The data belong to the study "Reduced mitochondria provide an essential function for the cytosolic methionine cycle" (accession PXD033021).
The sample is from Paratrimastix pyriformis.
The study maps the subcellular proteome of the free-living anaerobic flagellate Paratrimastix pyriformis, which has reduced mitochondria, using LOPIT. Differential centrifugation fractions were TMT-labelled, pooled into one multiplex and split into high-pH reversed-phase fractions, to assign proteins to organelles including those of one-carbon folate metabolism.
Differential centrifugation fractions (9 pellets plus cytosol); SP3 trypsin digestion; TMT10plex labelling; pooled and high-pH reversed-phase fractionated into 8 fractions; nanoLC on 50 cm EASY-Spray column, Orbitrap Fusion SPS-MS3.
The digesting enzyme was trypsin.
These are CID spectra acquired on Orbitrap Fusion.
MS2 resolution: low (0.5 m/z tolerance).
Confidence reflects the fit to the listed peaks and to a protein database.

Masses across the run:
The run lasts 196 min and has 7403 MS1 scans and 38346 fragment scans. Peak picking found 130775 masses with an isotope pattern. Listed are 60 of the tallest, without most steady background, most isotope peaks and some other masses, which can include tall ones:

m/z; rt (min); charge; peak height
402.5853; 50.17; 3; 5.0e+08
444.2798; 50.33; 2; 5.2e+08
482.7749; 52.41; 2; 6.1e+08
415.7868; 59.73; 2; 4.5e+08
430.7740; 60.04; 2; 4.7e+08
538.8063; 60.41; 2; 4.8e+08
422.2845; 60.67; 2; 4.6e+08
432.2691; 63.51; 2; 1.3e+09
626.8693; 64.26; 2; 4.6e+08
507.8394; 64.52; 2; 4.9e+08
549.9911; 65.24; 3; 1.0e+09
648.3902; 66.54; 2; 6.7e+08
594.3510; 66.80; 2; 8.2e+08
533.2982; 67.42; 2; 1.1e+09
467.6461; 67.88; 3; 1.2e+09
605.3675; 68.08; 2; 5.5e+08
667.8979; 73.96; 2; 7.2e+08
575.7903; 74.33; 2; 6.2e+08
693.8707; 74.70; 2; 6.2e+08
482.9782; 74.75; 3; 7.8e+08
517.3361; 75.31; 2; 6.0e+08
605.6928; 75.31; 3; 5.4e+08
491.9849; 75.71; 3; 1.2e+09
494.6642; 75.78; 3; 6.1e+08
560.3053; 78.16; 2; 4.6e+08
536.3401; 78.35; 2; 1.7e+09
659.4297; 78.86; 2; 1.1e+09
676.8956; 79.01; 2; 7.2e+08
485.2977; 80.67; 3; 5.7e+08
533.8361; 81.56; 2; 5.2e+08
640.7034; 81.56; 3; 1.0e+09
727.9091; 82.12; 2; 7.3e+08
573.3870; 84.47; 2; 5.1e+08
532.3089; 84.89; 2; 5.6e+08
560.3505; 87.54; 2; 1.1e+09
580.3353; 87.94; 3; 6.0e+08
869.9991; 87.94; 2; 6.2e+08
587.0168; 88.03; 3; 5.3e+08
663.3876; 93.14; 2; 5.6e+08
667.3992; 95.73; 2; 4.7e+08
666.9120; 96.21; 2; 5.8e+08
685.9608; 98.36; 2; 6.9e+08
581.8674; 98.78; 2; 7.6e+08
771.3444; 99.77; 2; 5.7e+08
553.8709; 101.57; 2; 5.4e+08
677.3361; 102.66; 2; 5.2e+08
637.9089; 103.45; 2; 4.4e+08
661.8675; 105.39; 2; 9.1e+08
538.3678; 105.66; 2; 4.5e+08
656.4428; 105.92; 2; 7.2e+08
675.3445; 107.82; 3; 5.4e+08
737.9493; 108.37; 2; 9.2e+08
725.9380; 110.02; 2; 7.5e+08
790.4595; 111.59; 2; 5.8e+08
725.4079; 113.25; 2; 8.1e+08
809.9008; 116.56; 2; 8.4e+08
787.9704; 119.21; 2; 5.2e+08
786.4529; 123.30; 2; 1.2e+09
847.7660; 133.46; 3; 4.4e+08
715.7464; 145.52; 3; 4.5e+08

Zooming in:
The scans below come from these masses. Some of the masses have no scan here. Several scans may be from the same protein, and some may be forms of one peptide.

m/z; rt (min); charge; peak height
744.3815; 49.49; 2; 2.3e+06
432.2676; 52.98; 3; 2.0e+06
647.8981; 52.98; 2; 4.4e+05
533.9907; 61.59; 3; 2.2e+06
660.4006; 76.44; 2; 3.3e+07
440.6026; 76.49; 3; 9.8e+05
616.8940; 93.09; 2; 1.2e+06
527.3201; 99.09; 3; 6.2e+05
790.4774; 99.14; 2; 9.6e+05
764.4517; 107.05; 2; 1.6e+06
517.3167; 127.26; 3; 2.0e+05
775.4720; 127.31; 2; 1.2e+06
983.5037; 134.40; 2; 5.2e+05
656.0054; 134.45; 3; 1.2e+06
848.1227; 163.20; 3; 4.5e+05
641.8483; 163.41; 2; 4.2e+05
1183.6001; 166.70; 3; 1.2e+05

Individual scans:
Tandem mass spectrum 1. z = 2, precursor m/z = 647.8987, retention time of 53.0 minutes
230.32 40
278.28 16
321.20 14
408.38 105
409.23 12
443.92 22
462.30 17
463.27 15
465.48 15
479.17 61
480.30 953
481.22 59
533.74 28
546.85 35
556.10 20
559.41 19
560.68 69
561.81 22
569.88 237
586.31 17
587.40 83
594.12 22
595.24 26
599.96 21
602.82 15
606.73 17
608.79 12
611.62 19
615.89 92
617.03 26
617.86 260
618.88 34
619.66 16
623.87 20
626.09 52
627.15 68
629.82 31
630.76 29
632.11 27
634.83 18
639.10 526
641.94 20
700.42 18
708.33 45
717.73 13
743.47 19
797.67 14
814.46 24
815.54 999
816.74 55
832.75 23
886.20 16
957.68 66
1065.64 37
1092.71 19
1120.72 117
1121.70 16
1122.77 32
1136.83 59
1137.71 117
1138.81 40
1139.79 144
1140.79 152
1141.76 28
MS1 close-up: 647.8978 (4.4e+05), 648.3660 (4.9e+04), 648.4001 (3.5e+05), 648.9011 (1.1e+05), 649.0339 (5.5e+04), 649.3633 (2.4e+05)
Top hit: [+229.1629]-K[+229.1629]LDAAYR
Confidence: 0.99
Protein: YTH domain family protein 2 (PAPYR_9530, A0ABQ8U855)
Fragment annotation:
230.32 40 ?
278.28 16 ?
321.20 14 ?
408.38 105 ?
409.23 12 ?
443.92 22 ?
462.30 17 ?
463.27 15 ?
465.48 15 ?
479.17 61 ?
480.30 953 y4
481.22 59 y4 M+1
533.74 28 ?
546.85 35 ?
556.10 20 ?
559.41 19 ?
560.68 69 ?
561.81 22 ?
569.88 237 ?
586.31 17 ?
587.40 83 b1
594.12 22 ?
595.24 26 y5
599.96 21 ?
602.82 15 ?
606.73 17 ?
608.79 12 ?
611.62 19 ?
615.89 92 ?
617.03 26 ?
617.86 260 ?
618.88 34 ?
619.66 16 ?
623.87 20 ?
626.09 52 ?
627.15 68 ?
629.82 31 ?
630.76 29 ?
632.11 27 ?
634.83 18 ?
639.10 526 precursor-H2O++
641.94 20 ?
700.42 18 ?
708.33 45 y6
717.73 13 ?
743.47 19 ?
797.67 14 ?
814.46 24 ?
815.54 999 b3
816.74 55 b3 M+1
832.75 23 ?
886.20 16 ?
957.68 66 b5
1065.64 37 ?
1092.71 19 ?
1120.72 117 b6
1121.70 16 b6 M+1
1122.77 32 ?
1136.83 59 ?
1137.71 117 ?
1138.81 40 ?
1139.79 144 ?
1140.79 152 ?
1141.76 28 ?

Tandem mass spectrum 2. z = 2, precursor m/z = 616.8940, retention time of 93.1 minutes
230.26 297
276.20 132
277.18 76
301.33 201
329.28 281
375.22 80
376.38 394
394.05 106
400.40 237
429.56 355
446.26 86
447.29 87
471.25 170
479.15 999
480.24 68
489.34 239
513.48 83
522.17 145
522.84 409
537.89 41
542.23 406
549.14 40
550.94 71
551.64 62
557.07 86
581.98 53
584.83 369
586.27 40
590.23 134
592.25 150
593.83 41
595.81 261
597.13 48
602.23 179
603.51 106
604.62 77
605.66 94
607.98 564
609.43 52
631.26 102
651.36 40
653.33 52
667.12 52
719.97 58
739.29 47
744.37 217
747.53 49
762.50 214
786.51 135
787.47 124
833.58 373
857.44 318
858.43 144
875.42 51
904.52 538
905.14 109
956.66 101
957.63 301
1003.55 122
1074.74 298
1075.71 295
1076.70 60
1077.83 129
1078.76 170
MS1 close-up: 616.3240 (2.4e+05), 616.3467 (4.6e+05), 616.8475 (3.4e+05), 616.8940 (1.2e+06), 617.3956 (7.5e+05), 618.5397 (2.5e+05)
Top hit: [+229.1629]-VAAC[+57.0215]LLK[+229.1629]
Confidence: 0.99
Protein: Ras-related protein Rab-36 (PAPYR_2474, A0ABQ8UPF0)
Fragment annotation:
230.26 297 ?
276.20 132 ?
277.18 76 ?
301.33 201 a1
329.28 281 b1
375.22 80 ?
376.38 394 y1
394.05 106 ?
400.40 237 b2
429.56 355 ?
446.26 86 ?
447.29 87 ?
471.25 170 b3
479.15 999 ?
480.24 68 ?
489.34 239 y2
513.48 83 ?
522.17 145 ?
522.84 409 ?
537.89 41 ?
542.23 406 ?
549.14 40 ?
550.94 71 ?
551.64 62 ?
557.07 86 ?
581.98 53 ?
584.83 369 ?
586.27 40 ?
590.23 134 ?
592.25 150 ?
593.83 41 ?
595.81 261 ?
597.13 48 ?
602.23 179 y3
603.51 106 ?
604.62 77 ?
605.66 94 ?
607.98 564 precursor-H2O++
609.43 52 ?
631.26 102 b4
651.36 40 ?
653.33 52 ?
667.12 52 ?
719.97 58 ?
739.29 47 ?
744.37 217 b5
747.53 49 ?
762.50 214 y4
786.51 135 ?
787.47 124 ?
833.58 373 y5
857.44 318 b6
858.43 144 b6 M+1
875.42 51 ?
904.52 538 y6
905.14 109 ?
956.66 101 ?
957.63 301 ?
1003.55 122 ?
1074.74 298 ?
1075.71 295 ?
1076.70 60 ?
1077.83 129 ?
1078.76 170 ?

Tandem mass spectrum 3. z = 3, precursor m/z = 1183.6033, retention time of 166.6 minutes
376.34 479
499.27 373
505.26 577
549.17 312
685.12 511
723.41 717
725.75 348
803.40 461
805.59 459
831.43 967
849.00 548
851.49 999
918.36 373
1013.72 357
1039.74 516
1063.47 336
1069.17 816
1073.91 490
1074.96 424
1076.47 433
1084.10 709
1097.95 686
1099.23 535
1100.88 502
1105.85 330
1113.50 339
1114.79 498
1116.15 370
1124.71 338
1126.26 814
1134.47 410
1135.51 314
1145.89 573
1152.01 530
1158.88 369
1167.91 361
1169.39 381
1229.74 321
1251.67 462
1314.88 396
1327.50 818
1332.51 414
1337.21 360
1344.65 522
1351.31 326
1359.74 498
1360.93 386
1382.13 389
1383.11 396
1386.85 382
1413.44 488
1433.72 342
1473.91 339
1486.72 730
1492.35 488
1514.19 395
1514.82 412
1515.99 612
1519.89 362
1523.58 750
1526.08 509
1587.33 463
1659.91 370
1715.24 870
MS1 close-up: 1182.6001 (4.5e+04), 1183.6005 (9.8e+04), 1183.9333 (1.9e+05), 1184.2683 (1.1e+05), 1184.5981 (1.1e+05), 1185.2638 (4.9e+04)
Top hit: [+229.1629]-GVQVAFPSVISSISLSDC[+57.0215]QDC[+57.0215]AFQAFEK[+229.1629]
Confidence: 0.90
Protein: Adenylyl cyclase-associated protein (PAPYR_7821, A0ABQ8UH99)
Fragment annotation:
376.34 479 y1
499.27 373 ?
505.26 577 y2
549.17 312 ?
685.12 511 ?
723.41 717 y4
725.75 348 ?
803.40 461 ?
805.59 459 ?
831.43 967 b6
849.00 548 ?
851.49 999 y5
918.36 373 ?
1013.72 357 ?
1039.74 516 ?
1063.47 336 ?
1069.17 816 ?
1073.91 490 ?
1074.96 424 ?
1076.47 433 ?
1084.10 709 ?
1097.95 686 ?
1099.23 535 ?
1100.88 502 ?
1105.85 330 ?
1113.50 339 ?
1114.79 498 b9
1116.15 370 ?
1124.71 338 ?
1126.26 814 ?
1134.47 410 ?
1135.51 314 ?
1145.89 573 ?
1152.01 530 ?
1158.88 369 ?
1167.91 361 ?
1169.39 381 ?
1229.74 321 y8
1251.67 462 ?
1314.88 396 b11
1327.50 818 ?
1332.51 414 ?
1337.21 360 ?
1344.65 522 y9
1351.31 326 ?
1359.74 498 y22++
1360.93 386 ?
1382.13 389 ?
1383.11 396 ?
1386.85 382 ?
1413.44 488 ?
1433.72 342 ?
1473.91 339 ?
1486.72 730 ?
1492.35 488 ?
1514.19 395 ?
1514.82 412 b13
1515.99 612 ?
1519.89 362 ?
1523.58 750 ?
1526.08 509 ?
1587.33 463 b27++
1659.91 370 ?
1715.24 870 ?

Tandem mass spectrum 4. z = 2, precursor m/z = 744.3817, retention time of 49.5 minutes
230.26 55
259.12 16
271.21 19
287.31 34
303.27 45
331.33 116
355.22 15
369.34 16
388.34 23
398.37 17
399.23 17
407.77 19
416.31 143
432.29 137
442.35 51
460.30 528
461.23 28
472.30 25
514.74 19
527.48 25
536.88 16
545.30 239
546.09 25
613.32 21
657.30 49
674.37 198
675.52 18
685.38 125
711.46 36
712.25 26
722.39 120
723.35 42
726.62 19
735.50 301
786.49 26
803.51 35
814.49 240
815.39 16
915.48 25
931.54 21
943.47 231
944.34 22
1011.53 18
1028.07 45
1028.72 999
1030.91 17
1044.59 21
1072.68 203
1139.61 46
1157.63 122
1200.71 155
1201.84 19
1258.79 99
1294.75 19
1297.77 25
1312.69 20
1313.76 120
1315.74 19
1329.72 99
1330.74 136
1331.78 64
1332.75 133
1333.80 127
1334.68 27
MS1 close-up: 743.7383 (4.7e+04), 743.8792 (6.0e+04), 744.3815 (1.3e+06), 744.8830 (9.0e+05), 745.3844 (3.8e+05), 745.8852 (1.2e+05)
Top hit: [+229.1629]-TEPQEEEQIR
Confidence: 0.99
Protein: Uncharacterized protein (PAPYR_9567, A0ABQ8U828)
Fragment annotation:
230.26 55 ?
259.12 16 ?
271.21 19 ?
287.31 34 ?
303.27 45 a1
331.33 116 b1
355.22 15 ?
369.34 16 ?
388.34 23 ?
398.37 17 ?
399.23 17 ?
407.77 19 ?
416.31 143 y3
432.29 137 a2
442.35 51 b2-H2O
460.30 528 b2
461.23 28 b2 M+1
472.30 25 ?
514.74 19 ?
527.48 25 y4-H2O
536.88 16 ?
545.30 239 y4
546.09 25 ?
613.32 21 ?
657.30 49 ?
674.37 198 y5
675.52 18 y5 M+1
685.38 125 b4
711.46 36 ?
712.25 26 ?
722.39 120 ?
723.35 42 ?
726.62 19 ?
735.50 301 precursor-H2O++
786.49 26 ?
803.51 35 y6
814.49 240 b5
815.39 16 b5 M+1
915.48 25 a6
931.54 21 y7
943.47 231 b6
944.34 22 b6 M+1
1011.53 18 ?
1028.07 45 ?
1028.72 999 y8
1030.91 17 ?
1044.59 21 a7
1072.68 203 b7
1139.61 46 y9-H2O
1157.63 122 y9
1200.71 155 b8
1201.84 19 b8 M+1
1258.79 99 ?
1294.75 19 ?
1297.77 25 ?
1312.69 20 ?
1313.76 120 b9
1315.74 19 ?
1329.72 99 ?
1330.74 136 ?
1331.78 64 ?
1332.75 133 ?
1333.80 127 ?
1334.68 27 ?

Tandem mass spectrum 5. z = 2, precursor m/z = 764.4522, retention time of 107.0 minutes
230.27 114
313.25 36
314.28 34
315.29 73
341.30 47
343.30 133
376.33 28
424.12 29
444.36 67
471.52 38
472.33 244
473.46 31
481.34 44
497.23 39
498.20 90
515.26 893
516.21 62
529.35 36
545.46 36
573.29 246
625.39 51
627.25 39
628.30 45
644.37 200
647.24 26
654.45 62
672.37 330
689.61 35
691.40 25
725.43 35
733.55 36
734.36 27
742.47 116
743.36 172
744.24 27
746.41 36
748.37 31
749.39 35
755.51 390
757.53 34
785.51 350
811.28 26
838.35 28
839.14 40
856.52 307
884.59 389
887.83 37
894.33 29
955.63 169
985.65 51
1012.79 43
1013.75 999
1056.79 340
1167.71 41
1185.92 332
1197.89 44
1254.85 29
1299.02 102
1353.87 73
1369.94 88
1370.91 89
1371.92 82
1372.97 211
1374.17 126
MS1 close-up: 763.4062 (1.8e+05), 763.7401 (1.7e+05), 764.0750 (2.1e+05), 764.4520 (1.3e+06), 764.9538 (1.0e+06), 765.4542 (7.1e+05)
Top hit: [+229.1629]-LETVLVEPSGVR
Confidence: 0.99
Protein: Vacuolar protein sorting-associated protein 11 homolog (PAPYR_4711, A0ABQ8UJK0)
Fragment annotation:
230.27 114 ?
313.25 36 y3-H2O
314.28 34 ?
315.29 73 a1
341.30 47 ?
343.30 133 b1
376.33 28 ?
424.12 29 ?
444.36 67 a2
471.52 38 ?
472.33 244 b2
473.46 31 b2 M+1
481.34 44 ?
497.23 39 y5-H2O
498.20 90 y5-NH3
515.26 893 y5
516.21 62 y5 M+1
529.35 36 ?
545.46 36 a3
573.29 246 b3
625.39 51 ?
627.25 39 y6-NH3
628.30 45 ?
644.37 200 y6
647.24 26 ?
654.45 62 b4-H2O
672.37 330 b4
689.61 35 ?
691.40 25 ?
725.43 35 y7-H2O
733.55 36 ?
734.36 27 ?
742.47 116 ?
743.36 172 y7
744.24 27 y7 M+1
746.41 36 ?
748.37 31 ?
749.39 35 ?
755.51 390 precursor-H2O++
757.53 34 a5
785.51 350 b5
811.28 26 ?
838.35 28 ?
839.14 40 ?
856.52 307 y8
884.59 389 b6
887.83 37 ?
894.33 29 ?
955.63 169 y9
985.65 51 a7
1012.79 43 ?
1013.75 999 b7
1056.79 340 y10
1167.71 41 y11-H2O
1185.92 332 y11
1197.89 44 ?
1254.85 29 b10
1299.02 102 ?
1353.87 73 b11
1369.94 88 ?
1370.91 89 ?
1371.92 82 ?
1372.97 211 ?
1374.17 126 ?

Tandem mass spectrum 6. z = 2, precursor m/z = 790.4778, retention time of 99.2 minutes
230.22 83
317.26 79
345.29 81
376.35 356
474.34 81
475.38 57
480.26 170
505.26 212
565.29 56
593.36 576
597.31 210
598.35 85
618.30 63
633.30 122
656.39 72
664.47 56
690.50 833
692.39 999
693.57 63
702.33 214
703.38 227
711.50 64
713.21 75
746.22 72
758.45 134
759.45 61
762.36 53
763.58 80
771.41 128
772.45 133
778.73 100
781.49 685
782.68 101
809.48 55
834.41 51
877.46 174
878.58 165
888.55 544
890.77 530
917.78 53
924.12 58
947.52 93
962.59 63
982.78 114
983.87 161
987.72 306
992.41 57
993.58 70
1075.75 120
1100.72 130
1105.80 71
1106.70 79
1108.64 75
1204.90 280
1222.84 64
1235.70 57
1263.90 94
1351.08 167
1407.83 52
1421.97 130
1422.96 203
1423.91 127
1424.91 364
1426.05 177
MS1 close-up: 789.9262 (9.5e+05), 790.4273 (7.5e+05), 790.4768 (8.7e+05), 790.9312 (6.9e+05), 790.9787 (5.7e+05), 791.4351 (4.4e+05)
Top hit: [+229.1629]-SYLVVVGQEK[+229.1629]
Confidence: 0.99
Protein: Vacuolar protein sorting-associated protein 11 homolog (PAPYR_4711, A0ABQ8UJK0)
Fragment annotation:
230.22 83 ?
317.26 79 b1
345.29 81 ?
376.35 356 y1
474.34 81 ?
475.38 57 ?
480.26 170 b2
505.26 212 y2
565.29 56 a3
593.36 576 b3
597.31 210 ?
598.35 85 ?
618.30 63 ?
633.30 122 y3
656.39 72 ?
664.47 56 a4
690.50 833 y4
692.39 999 b4
693.57 63 b4 M+1
702.33 214 ?
703.38 227 ?
711.50 64 ?
713.21 75 ?
746.22 72 ?
758.45 134 ?
759.45 61 ?
762.36 53 ?
763.58 80 a5
771.41 128 y5-H2O
772.45 133 y5-NH3
778.73 100 ?
781.49 685 precursor-H2O++
782.68 101 ?
809.48 55 ?
834.41 51 ?
877.46 174 ?
878.58 165 ?
888.55 544 y6
890.77 530 b6
917.78 53 ?
924.12 58 ?
947.52 93 b7
962.59 63 ?
982.78 114 ?
983.87 161 ?
987.72 306 y7
992.41 57 ?
993.58 70 ?
1075.75 120 b8
1100.72 130 y8
1105.80 71 ?
1106.70 79 ?
1108.64 75 ?
1204.90 280 b9
1222.84 64 ?
1235.70 57 ?
1263.90 94 y9
1351.08 167 ?
1407.83 52 ?
1421.97 130 ?
1422.96 203 ?
1423.91 127 ?
1424.91 364 ?
1426.05 177 ?

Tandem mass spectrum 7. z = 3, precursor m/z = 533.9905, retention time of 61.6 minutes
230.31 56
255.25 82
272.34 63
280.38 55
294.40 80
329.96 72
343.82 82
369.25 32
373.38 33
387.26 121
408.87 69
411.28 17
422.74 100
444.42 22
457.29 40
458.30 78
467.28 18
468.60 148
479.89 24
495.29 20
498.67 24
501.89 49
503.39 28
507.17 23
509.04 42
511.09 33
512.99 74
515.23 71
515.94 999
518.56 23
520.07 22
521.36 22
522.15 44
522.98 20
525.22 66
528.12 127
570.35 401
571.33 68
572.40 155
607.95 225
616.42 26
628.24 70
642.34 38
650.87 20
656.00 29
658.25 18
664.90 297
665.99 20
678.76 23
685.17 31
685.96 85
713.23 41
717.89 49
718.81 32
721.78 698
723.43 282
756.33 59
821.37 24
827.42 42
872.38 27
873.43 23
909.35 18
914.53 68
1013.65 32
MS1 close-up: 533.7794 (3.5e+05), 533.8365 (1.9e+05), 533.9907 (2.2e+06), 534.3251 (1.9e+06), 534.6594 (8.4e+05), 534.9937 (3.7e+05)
Top hit: [+229.1629]-K[+229.1629]VSAADIANPR
Confidence: 0.99
Protein: RING-type domain-containing protein (PAPYR_9085, A0ABQ8U980)
Fragment annotation:
230.31 56 ?
255.25 82 y2-NH3
272.34 63 y2
280.38 55 ?
294.40 80 b1++
329.96 72 ?
343.82 82 ?
369.25 32 y3-NH3
373.38 33 ?
387.26 121 b3++
408.87 69 ?
411.28 17 ?
422.74 100 b4++
444.42 22 ?
457.29 40 y4
458.30 78 ?
467.28 18 ?
468.60 148 ?
479.89 24 ?
495.29 20 ?
498.67 24 ?
501.89 49 ?
503.39 28 ?
507.17 23 ?
509.04 42 ?
511.09 33 ?
512.99 74 ?
515.23 71 ?
515.94 999 b6++
518.56 23 ?
520.07 22 ?
521.36 22 ?
522.15 44 ?
522.98 20 ?
525.22 66 ?
528.12 127 precursor-H2O+++
570.35 401 y5
571.33 68 y5 M+1
572.40 155 b7++
607.95 225 b8++
616.42 26 ?
628.24 70 ?
642.34 38 ?
650.87 20 ?
656.00 29 ?
658.25 18 ?
664.90 297 b9++
665.99 20 ?
678.76 23 ?
685.17 31 ?
685.96 85 ?
713.23 41 ?
717.89 49 ?
718.81 32 ?
721.78 698 ?
723.43 282 ?
756.33 59 y7
821.37 24 ?
827.42 42 y8
872.38 27 ?
873.43 23 ?
909.35 18 ?
914.53 68 y9
1013.65 32 ?

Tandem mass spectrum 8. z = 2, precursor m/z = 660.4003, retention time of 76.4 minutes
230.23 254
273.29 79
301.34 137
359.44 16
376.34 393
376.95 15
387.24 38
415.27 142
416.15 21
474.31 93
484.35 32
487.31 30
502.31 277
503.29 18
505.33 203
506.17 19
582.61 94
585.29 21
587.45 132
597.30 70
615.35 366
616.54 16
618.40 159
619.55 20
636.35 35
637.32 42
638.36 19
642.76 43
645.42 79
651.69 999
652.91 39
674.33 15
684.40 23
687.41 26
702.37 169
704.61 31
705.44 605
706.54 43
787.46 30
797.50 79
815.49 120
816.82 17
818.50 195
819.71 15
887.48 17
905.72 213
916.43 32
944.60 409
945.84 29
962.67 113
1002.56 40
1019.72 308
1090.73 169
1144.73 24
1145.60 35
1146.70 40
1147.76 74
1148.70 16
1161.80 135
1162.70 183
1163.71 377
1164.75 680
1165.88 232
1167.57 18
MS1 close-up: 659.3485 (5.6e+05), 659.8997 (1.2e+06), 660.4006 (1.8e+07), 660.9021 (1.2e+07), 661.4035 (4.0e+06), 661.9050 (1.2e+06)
Top hit: [+229.1629]-ANSISLEK[+229.1629]
Confidence: 0.99
Protein: Adenylyl cyclase-associated protein (PAPYR_7821, A0ABQ8UH99)
Fragment annotation:
230.23 254 ?
273.29 79 a1
301.34 137 b1
359.44 16 ?
376.34 393 y1
376.95 15 ?
387.24 38 a2
415.27 142 b2
416.15 21 b2 M+1
474.31 93 a3
484.35 32 b3-H2O
487.31 30 y2-H2O
502.31 277 b3
503.29 18 b3 M+1
505.33 203 y2
506.17 19 y2 M+1
582.61 94 ?
585.29 21 ?
587.45 132 ?
597.30 70 b4-H2O
615.35 366 b4
616.54 16 b4 M+1
618.40 159 y3
619.55 20 y3 M+1
636.35 35 ?
637.32 42 ?
638.36 19 ?
642.76 43 ?
645.42 79 ?
651.69 999 precursor-H2O++
652.91 39 ?
674.33 15 ?
684.40 23 b5-H2O
687.41 26 y4-H2O
702.37 169 b5
704.61 31 ?
705.44 605 y4
706.54 43 y4 M+1
787.46 30 a6
797.50 79 b6-H2O
815.49 120 b6
816.82 17 ?
818.50 195 y5
819.71 15 ?
887.48 17 ?
905.72 213 y6
916.43 32 ?
944.60 409 b7
945.84 29 ?
962.67 113 ?
1002.56 40 y7-NH3
1019.72 308 y7
1090.73 169 ?
1144.73 24 ?
1145.60 35 ?
1146.70 40 ?
1147.76 74 ?
1148.70 16 ?
1161.80 135 ?
1162.70 183 ?
1163.71 377 ?
1164.75 680 ?
1165.88 232 ?
1167.57 18 ?

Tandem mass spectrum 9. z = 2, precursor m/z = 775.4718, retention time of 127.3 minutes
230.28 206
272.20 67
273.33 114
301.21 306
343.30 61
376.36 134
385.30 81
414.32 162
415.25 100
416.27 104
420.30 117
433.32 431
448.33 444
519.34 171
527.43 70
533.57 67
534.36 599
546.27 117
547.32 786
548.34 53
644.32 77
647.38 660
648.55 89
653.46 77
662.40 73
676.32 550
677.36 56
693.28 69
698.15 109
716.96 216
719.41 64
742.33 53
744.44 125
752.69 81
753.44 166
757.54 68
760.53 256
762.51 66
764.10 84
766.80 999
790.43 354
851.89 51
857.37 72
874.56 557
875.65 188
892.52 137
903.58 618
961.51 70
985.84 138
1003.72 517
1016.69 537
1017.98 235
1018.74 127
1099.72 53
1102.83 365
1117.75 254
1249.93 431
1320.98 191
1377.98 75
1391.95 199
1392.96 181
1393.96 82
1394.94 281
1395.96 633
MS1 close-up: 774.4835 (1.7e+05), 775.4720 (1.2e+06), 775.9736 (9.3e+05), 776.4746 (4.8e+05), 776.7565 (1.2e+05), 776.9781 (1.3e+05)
Top hit: [+229.1629]-AFVENLLTGK[+229.1629]
Confidence: 0.99
Protein: Uncharacterized protein (PAPYR_5985, A0ABQ8UGB6)
Fragment annotation:
230.28 206 ?
272.20 67 ?
273.33 114 a1
301.21 306 b1
343.30 61 ?
376.36 134 y1
385.30 81 ?
414.32 162 ?
415.25 100 ?
416.27 104 y2-NH3
420.30 117 a2
433.32 431 y2
448.33 444 b2
519.34 171 a3
527.43 70 ?
533.57 67 ?
534.36 599 y3
546.27 117 ?
547.32 786 b3
548.34 53 b3 M+1
644.32 77 ?
647.38 660 y4
648.55 89 y4 M+1
653.46 77 ?
662.40 73 ?
676.32 550 b4
677.36 56 b4 M+1
693.28 69 ?
698.15 109 ?
716.96 216 ?
719.41 64 ?
742.33 53 ?
744.44 125 ?
752.69 81 ?
753.44 166 ?
757.54 68 ?
760.53 256 y5
762.51 66 a5
764.10 84 ?
766.80 999 precursor-H2O++
790.43 354 b5
851.89 51 ?
857.37 72 ?
874.56 557 y6
875.65 188 y6 M+1
892.52 137 ?
903.58 618 b6
961.51 70 ?
985.84 138 ?
1003.72 517 y7
1016.69 537 b7
1017.98 235 ?
1018.74 127 ?
1099.72 53 b8-H2O
1102.83 365 y8
1117.75 254 b8
1249.93 431 y9
1320.98 191 ?
1377.98 75 ?
1391.95 199 ?
1392.96 181 ?
1393.96 82 ?
1394.94 281 ?
1395.96 633 ?

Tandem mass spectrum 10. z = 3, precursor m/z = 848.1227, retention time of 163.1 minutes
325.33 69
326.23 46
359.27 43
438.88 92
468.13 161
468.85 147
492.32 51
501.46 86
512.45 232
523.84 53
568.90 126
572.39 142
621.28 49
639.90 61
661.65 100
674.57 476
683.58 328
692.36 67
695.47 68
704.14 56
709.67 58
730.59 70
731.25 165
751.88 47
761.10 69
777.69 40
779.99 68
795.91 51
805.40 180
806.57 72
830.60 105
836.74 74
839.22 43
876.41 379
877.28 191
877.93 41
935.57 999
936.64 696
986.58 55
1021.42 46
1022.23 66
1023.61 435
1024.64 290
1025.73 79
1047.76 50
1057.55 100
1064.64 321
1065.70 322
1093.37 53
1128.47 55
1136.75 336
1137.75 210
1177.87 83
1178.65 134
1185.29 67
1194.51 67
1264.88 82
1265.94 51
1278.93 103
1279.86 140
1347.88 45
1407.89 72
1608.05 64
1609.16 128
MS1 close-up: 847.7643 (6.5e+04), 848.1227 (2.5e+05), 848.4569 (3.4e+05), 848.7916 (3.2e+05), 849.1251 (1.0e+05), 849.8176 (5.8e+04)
Top hit: [+229.1629]-FDEALAFIQTLEPEHAAAALR
Confidence: 0.99
Protein: Vacuolar protein sorting-associated protein 11 homolog (PAPYR_4711, A0ABQ8UJK0)
Fragment annotation:
325.33 69 ?
326.23 46 ?
359.27 43 y3
438.88 92 b6++
468.13 161 ?
468.85 147 ?
492.32 51 b2
501.46 86 y5
512.45 232 b7++
523.84 53 y10-H2O++
568.90 126 b8++
572.39 142 y6
621.28 49 b3
639.90 61 y12++
661.65 100 ?
674.57 476 b10-H2O++
683.58 328 b10++
692.36 67 b4
695.47 68 ?
704.14 56 y13++
709.67 58 ?
730.59 70 ?
731.25 165 b11-H2O++
751.88 47 ?
761.10 69 ?
777.69 40 ?
779.99 68 ?
795.91 51 ?
805.40 180 b5
806.57 72 b5 M+1
830.60 105 ?
836.74 74 ?
839.22 43 ?
876.41 379 b6
877.28 191 b6 M+1
877.93 41 ?
935.57 999 y9
936.64 696 y9 M+1
986.58 55 ?
1021.42 46 ?
1022.23 66 ?
1023.61 435 b7
1024.64 290 b7 M+1
1025.73 79 ?
1047.76 50 ?
1057.55 100 ?
1064.64 321 y10
1065.70 322 ?
1093.37 53 ?
1128.47 55 ?
1136.75 336 b8
1137.75 210 b8 M+1
1177.87 83 y11
1178.65 134 ?
1185.29 67 ?
1194.51 67 ?
1264.88 82 b9
1265.94 51 b9 M+1
1278.93 103 y12
1279.86 140 ?
1347.88 45 ?
1407.89 72 ?
1608.05 64 b12
1609.16 128 ?

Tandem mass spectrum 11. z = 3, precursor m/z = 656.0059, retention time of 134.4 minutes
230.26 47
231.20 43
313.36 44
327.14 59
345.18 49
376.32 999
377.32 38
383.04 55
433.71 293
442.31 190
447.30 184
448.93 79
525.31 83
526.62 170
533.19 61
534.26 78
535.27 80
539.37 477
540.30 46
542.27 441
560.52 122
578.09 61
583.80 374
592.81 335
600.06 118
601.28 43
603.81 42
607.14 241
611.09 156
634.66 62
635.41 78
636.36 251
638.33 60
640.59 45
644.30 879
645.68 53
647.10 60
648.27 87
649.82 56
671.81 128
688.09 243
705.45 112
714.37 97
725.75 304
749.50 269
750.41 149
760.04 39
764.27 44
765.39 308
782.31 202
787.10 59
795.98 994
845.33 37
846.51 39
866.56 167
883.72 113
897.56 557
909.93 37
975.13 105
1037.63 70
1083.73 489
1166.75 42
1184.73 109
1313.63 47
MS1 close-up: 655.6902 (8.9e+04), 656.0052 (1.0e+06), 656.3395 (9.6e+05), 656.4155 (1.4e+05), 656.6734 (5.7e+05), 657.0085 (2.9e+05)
Top hit: [+229.1629]-YLEDFWTENYK[+229.1629]
Confidence: 0.99
Protein: Ras-related protein Rab-36 (PAPYR_2474, A0ABQ8UPF0)
Fragment annotation:
230.26 47 ?
231.20 43 ?
313.36 44 ?
327.14 59 y3++
345.18 49 ?
376.32 999 y1
377.32 38 y1 M+1
383.04 55 ?
433.71 293 ?
442.31 190 y5++
447.30 184 ?
448.93 79 ?
525.31 83 ?
526.62 170 ?
533.19 61 ?
534.26 78 ?
535.27 80 y6++
539.37 477 y2
540.30 46 y2 M+1
542.27 441 b6++
560.52 122 ?
578.09 61 ?
583.80 374 b7-H2O++
592.81 335 b7++
600.06 118 y7-H2O++
601.28 43 ?
603.81 42 ?
607.14 241 ?
611.09 156 ?
634.66 62 ?
635.41 78 ?
636.36 251 y3-NH3
638.33 60 ?
640.59 45 ?
644.30 879 ?
645.68 53 ?
647.10 60 ?
648.27 87 b8-H2O++
649.82 56 ?
671.81 128 ?
688.09 243 ?
705.45 112 b9-H2O++
714.37 97 b9++
725.75 304 ?
749.50 269 ?
750.41 149 ?
760.04 39 ?
764.27 44 ?
765.39 308 y4-NH3
782.31 202 y4
787.10 59 ?
795.98 994 b10++
845.33 37 ?
846.51 39 ?
866.56 167 ?
883.72 113 ?
897.56 557 b5
909.93 37 ?
975.13 105 ?
1037.63 70 ?
1083.73 489 b6
1166.75 42 ?
1184.73 109 b7
1313.63 47 b8

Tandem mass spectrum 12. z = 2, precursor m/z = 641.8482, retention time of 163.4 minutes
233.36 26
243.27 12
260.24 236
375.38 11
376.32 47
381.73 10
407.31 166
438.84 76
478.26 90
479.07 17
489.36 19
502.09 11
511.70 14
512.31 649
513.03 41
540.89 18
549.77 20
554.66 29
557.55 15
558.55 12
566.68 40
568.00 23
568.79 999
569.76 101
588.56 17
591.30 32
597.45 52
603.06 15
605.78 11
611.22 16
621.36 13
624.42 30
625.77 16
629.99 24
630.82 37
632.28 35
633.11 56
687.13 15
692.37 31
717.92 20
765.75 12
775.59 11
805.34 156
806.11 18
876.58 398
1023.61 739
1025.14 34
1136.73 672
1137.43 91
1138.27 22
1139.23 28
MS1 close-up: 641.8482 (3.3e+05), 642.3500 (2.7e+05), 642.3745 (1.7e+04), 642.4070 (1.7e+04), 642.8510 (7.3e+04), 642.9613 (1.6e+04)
Compared with scan 10, this peptide measures about 1259.66 Da lighter. Recurring here: that scan's b4, b5, b6, b7 and b8.
Top hit: [+229.1629]-FDEALAFIQ
Confidence: 0.99
Protein: Vacuolar protein sorting-associated protein 11 homolog (PAPYR_4711, A0ABQ8UJK0)
Fragment annotation:
233.36 26 ?
243.27 12 ?
260.24 236 y2
375.38 11 ?
376.32 47 ?
381.73 10 ?
407.31 166 y3
438.84 76 ?
478.26 90 y4
479.07 17 y4 M+1
489.36 19 ?
502.09 11 ?
511.70 14 ?
512.31 649 ?
513.03 41 ?
540.89 18 ?
549.77 20 ?
554.66 29 ?
557.55 15 ?
558.55 12 ?
566.68 40 ?
568.00 23 ?
568.79 999 ?
569.76 101 ?
588.56 17 ?
591.30 32 y5
597.45 52 ?
603.06 15 ?
605.78 11 ?
611.22 16 ?
621.36 13 ?
624.42 30 ?
625.77 16 ?
629.99 24 ?
630.82 37 ?
632.28 35 ?
633.11 56 precursor-H2O++
687.13 15 ?
692.37 31 b4
717.92 20 ?
765.75 12 ?
775.59 11 ?
805.34 156 b5
806.11 18 ?
876.58 398 b6
1023.61 739 b7
1025.14 34 ?
1136.73 672 b8
1137.43 91 ?
1138.27 22 ?
1139.23 28 ?

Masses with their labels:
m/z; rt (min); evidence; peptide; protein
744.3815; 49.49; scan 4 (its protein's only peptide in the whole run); [+229.1629]-TEPQEEEQIR; Uncharacterized protein (A0ABQ8U828) (rests on one peptide)
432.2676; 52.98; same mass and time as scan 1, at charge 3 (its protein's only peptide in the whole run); [+229.1629]-K[+229.1629]LDAAYR; YTH domain family protein 2 (A0ABQ8U855) (rests on one peptide)
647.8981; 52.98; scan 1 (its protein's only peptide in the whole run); [+229.1629]-K[+229.1629]LDAAYR; YTH domain family protein 2 (A0ABQ8U855) (rests on one peptide)
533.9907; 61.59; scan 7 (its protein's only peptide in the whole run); [+229.1629]-K[+229.1629]VSAADIANPR; RING-type domain-containing protein (A0ABQ8U980) (rests on one peptide)
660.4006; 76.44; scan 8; [+229.1629]-ANSISLEK[+229.1629]; Adenylyl cyclase-associated protein (A0ABQ8UH99)
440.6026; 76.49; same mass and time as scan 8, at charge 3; [+229.1629]-ANSISLEK[+229.1629]; Adenylyl cyclase-associated protein (A0ABQ8UH99)
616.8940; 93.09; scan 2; [+229.1629]-VAAC[+57.0215]LLK[+229.1629]; Ras-related protein Rab-36 (A0ABQ8UPF0)
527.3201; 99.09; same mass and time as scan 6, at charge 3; [+229.1629]-SYLVVVGQEK[+229.1629]; Vacuolar protein sorting-associated protein 11 homolog (A0ABQ8UJK0)
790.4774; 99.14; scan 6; [+229.1629]-SYLVVVGQEK[+229.1629]; Vacuolar protein sorting-associated protein 11 homolog (A0ABQ8UJK0)
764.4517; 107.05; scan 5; [+229.1629]-LETVLVEPSGVR; Vacuolar protein sorting-associated protein 11 homolog (A0ABQ8UJK0)
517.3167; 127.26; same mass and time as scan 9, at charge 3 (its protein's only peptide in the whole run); [+229.1629]-AFVENLLTGK[+229.1629]; Uncharacterized protein (A0ABQ8UGB6) (rests on one peptide)
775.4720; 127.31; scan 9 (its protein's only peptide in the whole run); [+229.1629]-AFVENLLTGK[+229.1629]; Uncharacterized protein (A0ABQ8UGB6) (rests on one peptide)
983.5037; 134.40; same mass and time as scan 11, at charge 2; [+229.1629]-YLEDFWTENYK[+229.1629]; Ras-related protein Rab-36 (A0ABQ8UPF0)
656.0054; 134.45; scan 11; [+229.1629]-YLEDFWTENYK[+229.1629]; Ras-related protein Rab-36 (A0ABQ8UPF0)
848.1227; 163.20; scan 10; [+229.1629]-FDEALAFIQTLEPEHAAAALR; Vacuolar protein sorting-associated protein 11 homolog (A0ABQ8UJK0)
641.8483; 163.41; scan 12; [+229.1629]-FDEALAFIQ; Vacuolar protein sorting-associated protein 11 homolog (A0ABQ8UJK0)
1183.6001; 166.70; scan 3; [+229.1629]-GVQVAFPSVISSISLSDC[+57.0215]QDC[+57.0215]AFQAFEK[+229.1629]; Adenylyl cyclase-associated protein (A0ABQ8UH99)

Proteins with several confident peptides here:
- Scans 2 and 11: 2 peptides of Ras-related protein Rab-36 (PAPYR_2474, A0ABQ8UPF0). These scans cover residues 64-74 and 203-209 of its 248 residues.
- Scans 3 and 8: 2 peptides of Adenylyl cyclase-associated protein (PAPYR_7821, A0ABQ8UH99). These scans cover residues 30-37 and 40-67 of its 140 residues.
- Scans 5, 6, 10 and 12: 4 peptides of Vacuolar protein sorting-associated protein 11 homolog (PAPYR_4711, A0ABQ8UJK0). These scans cover residues 281-292, 346-355 and 613-633 of its 1020 residues.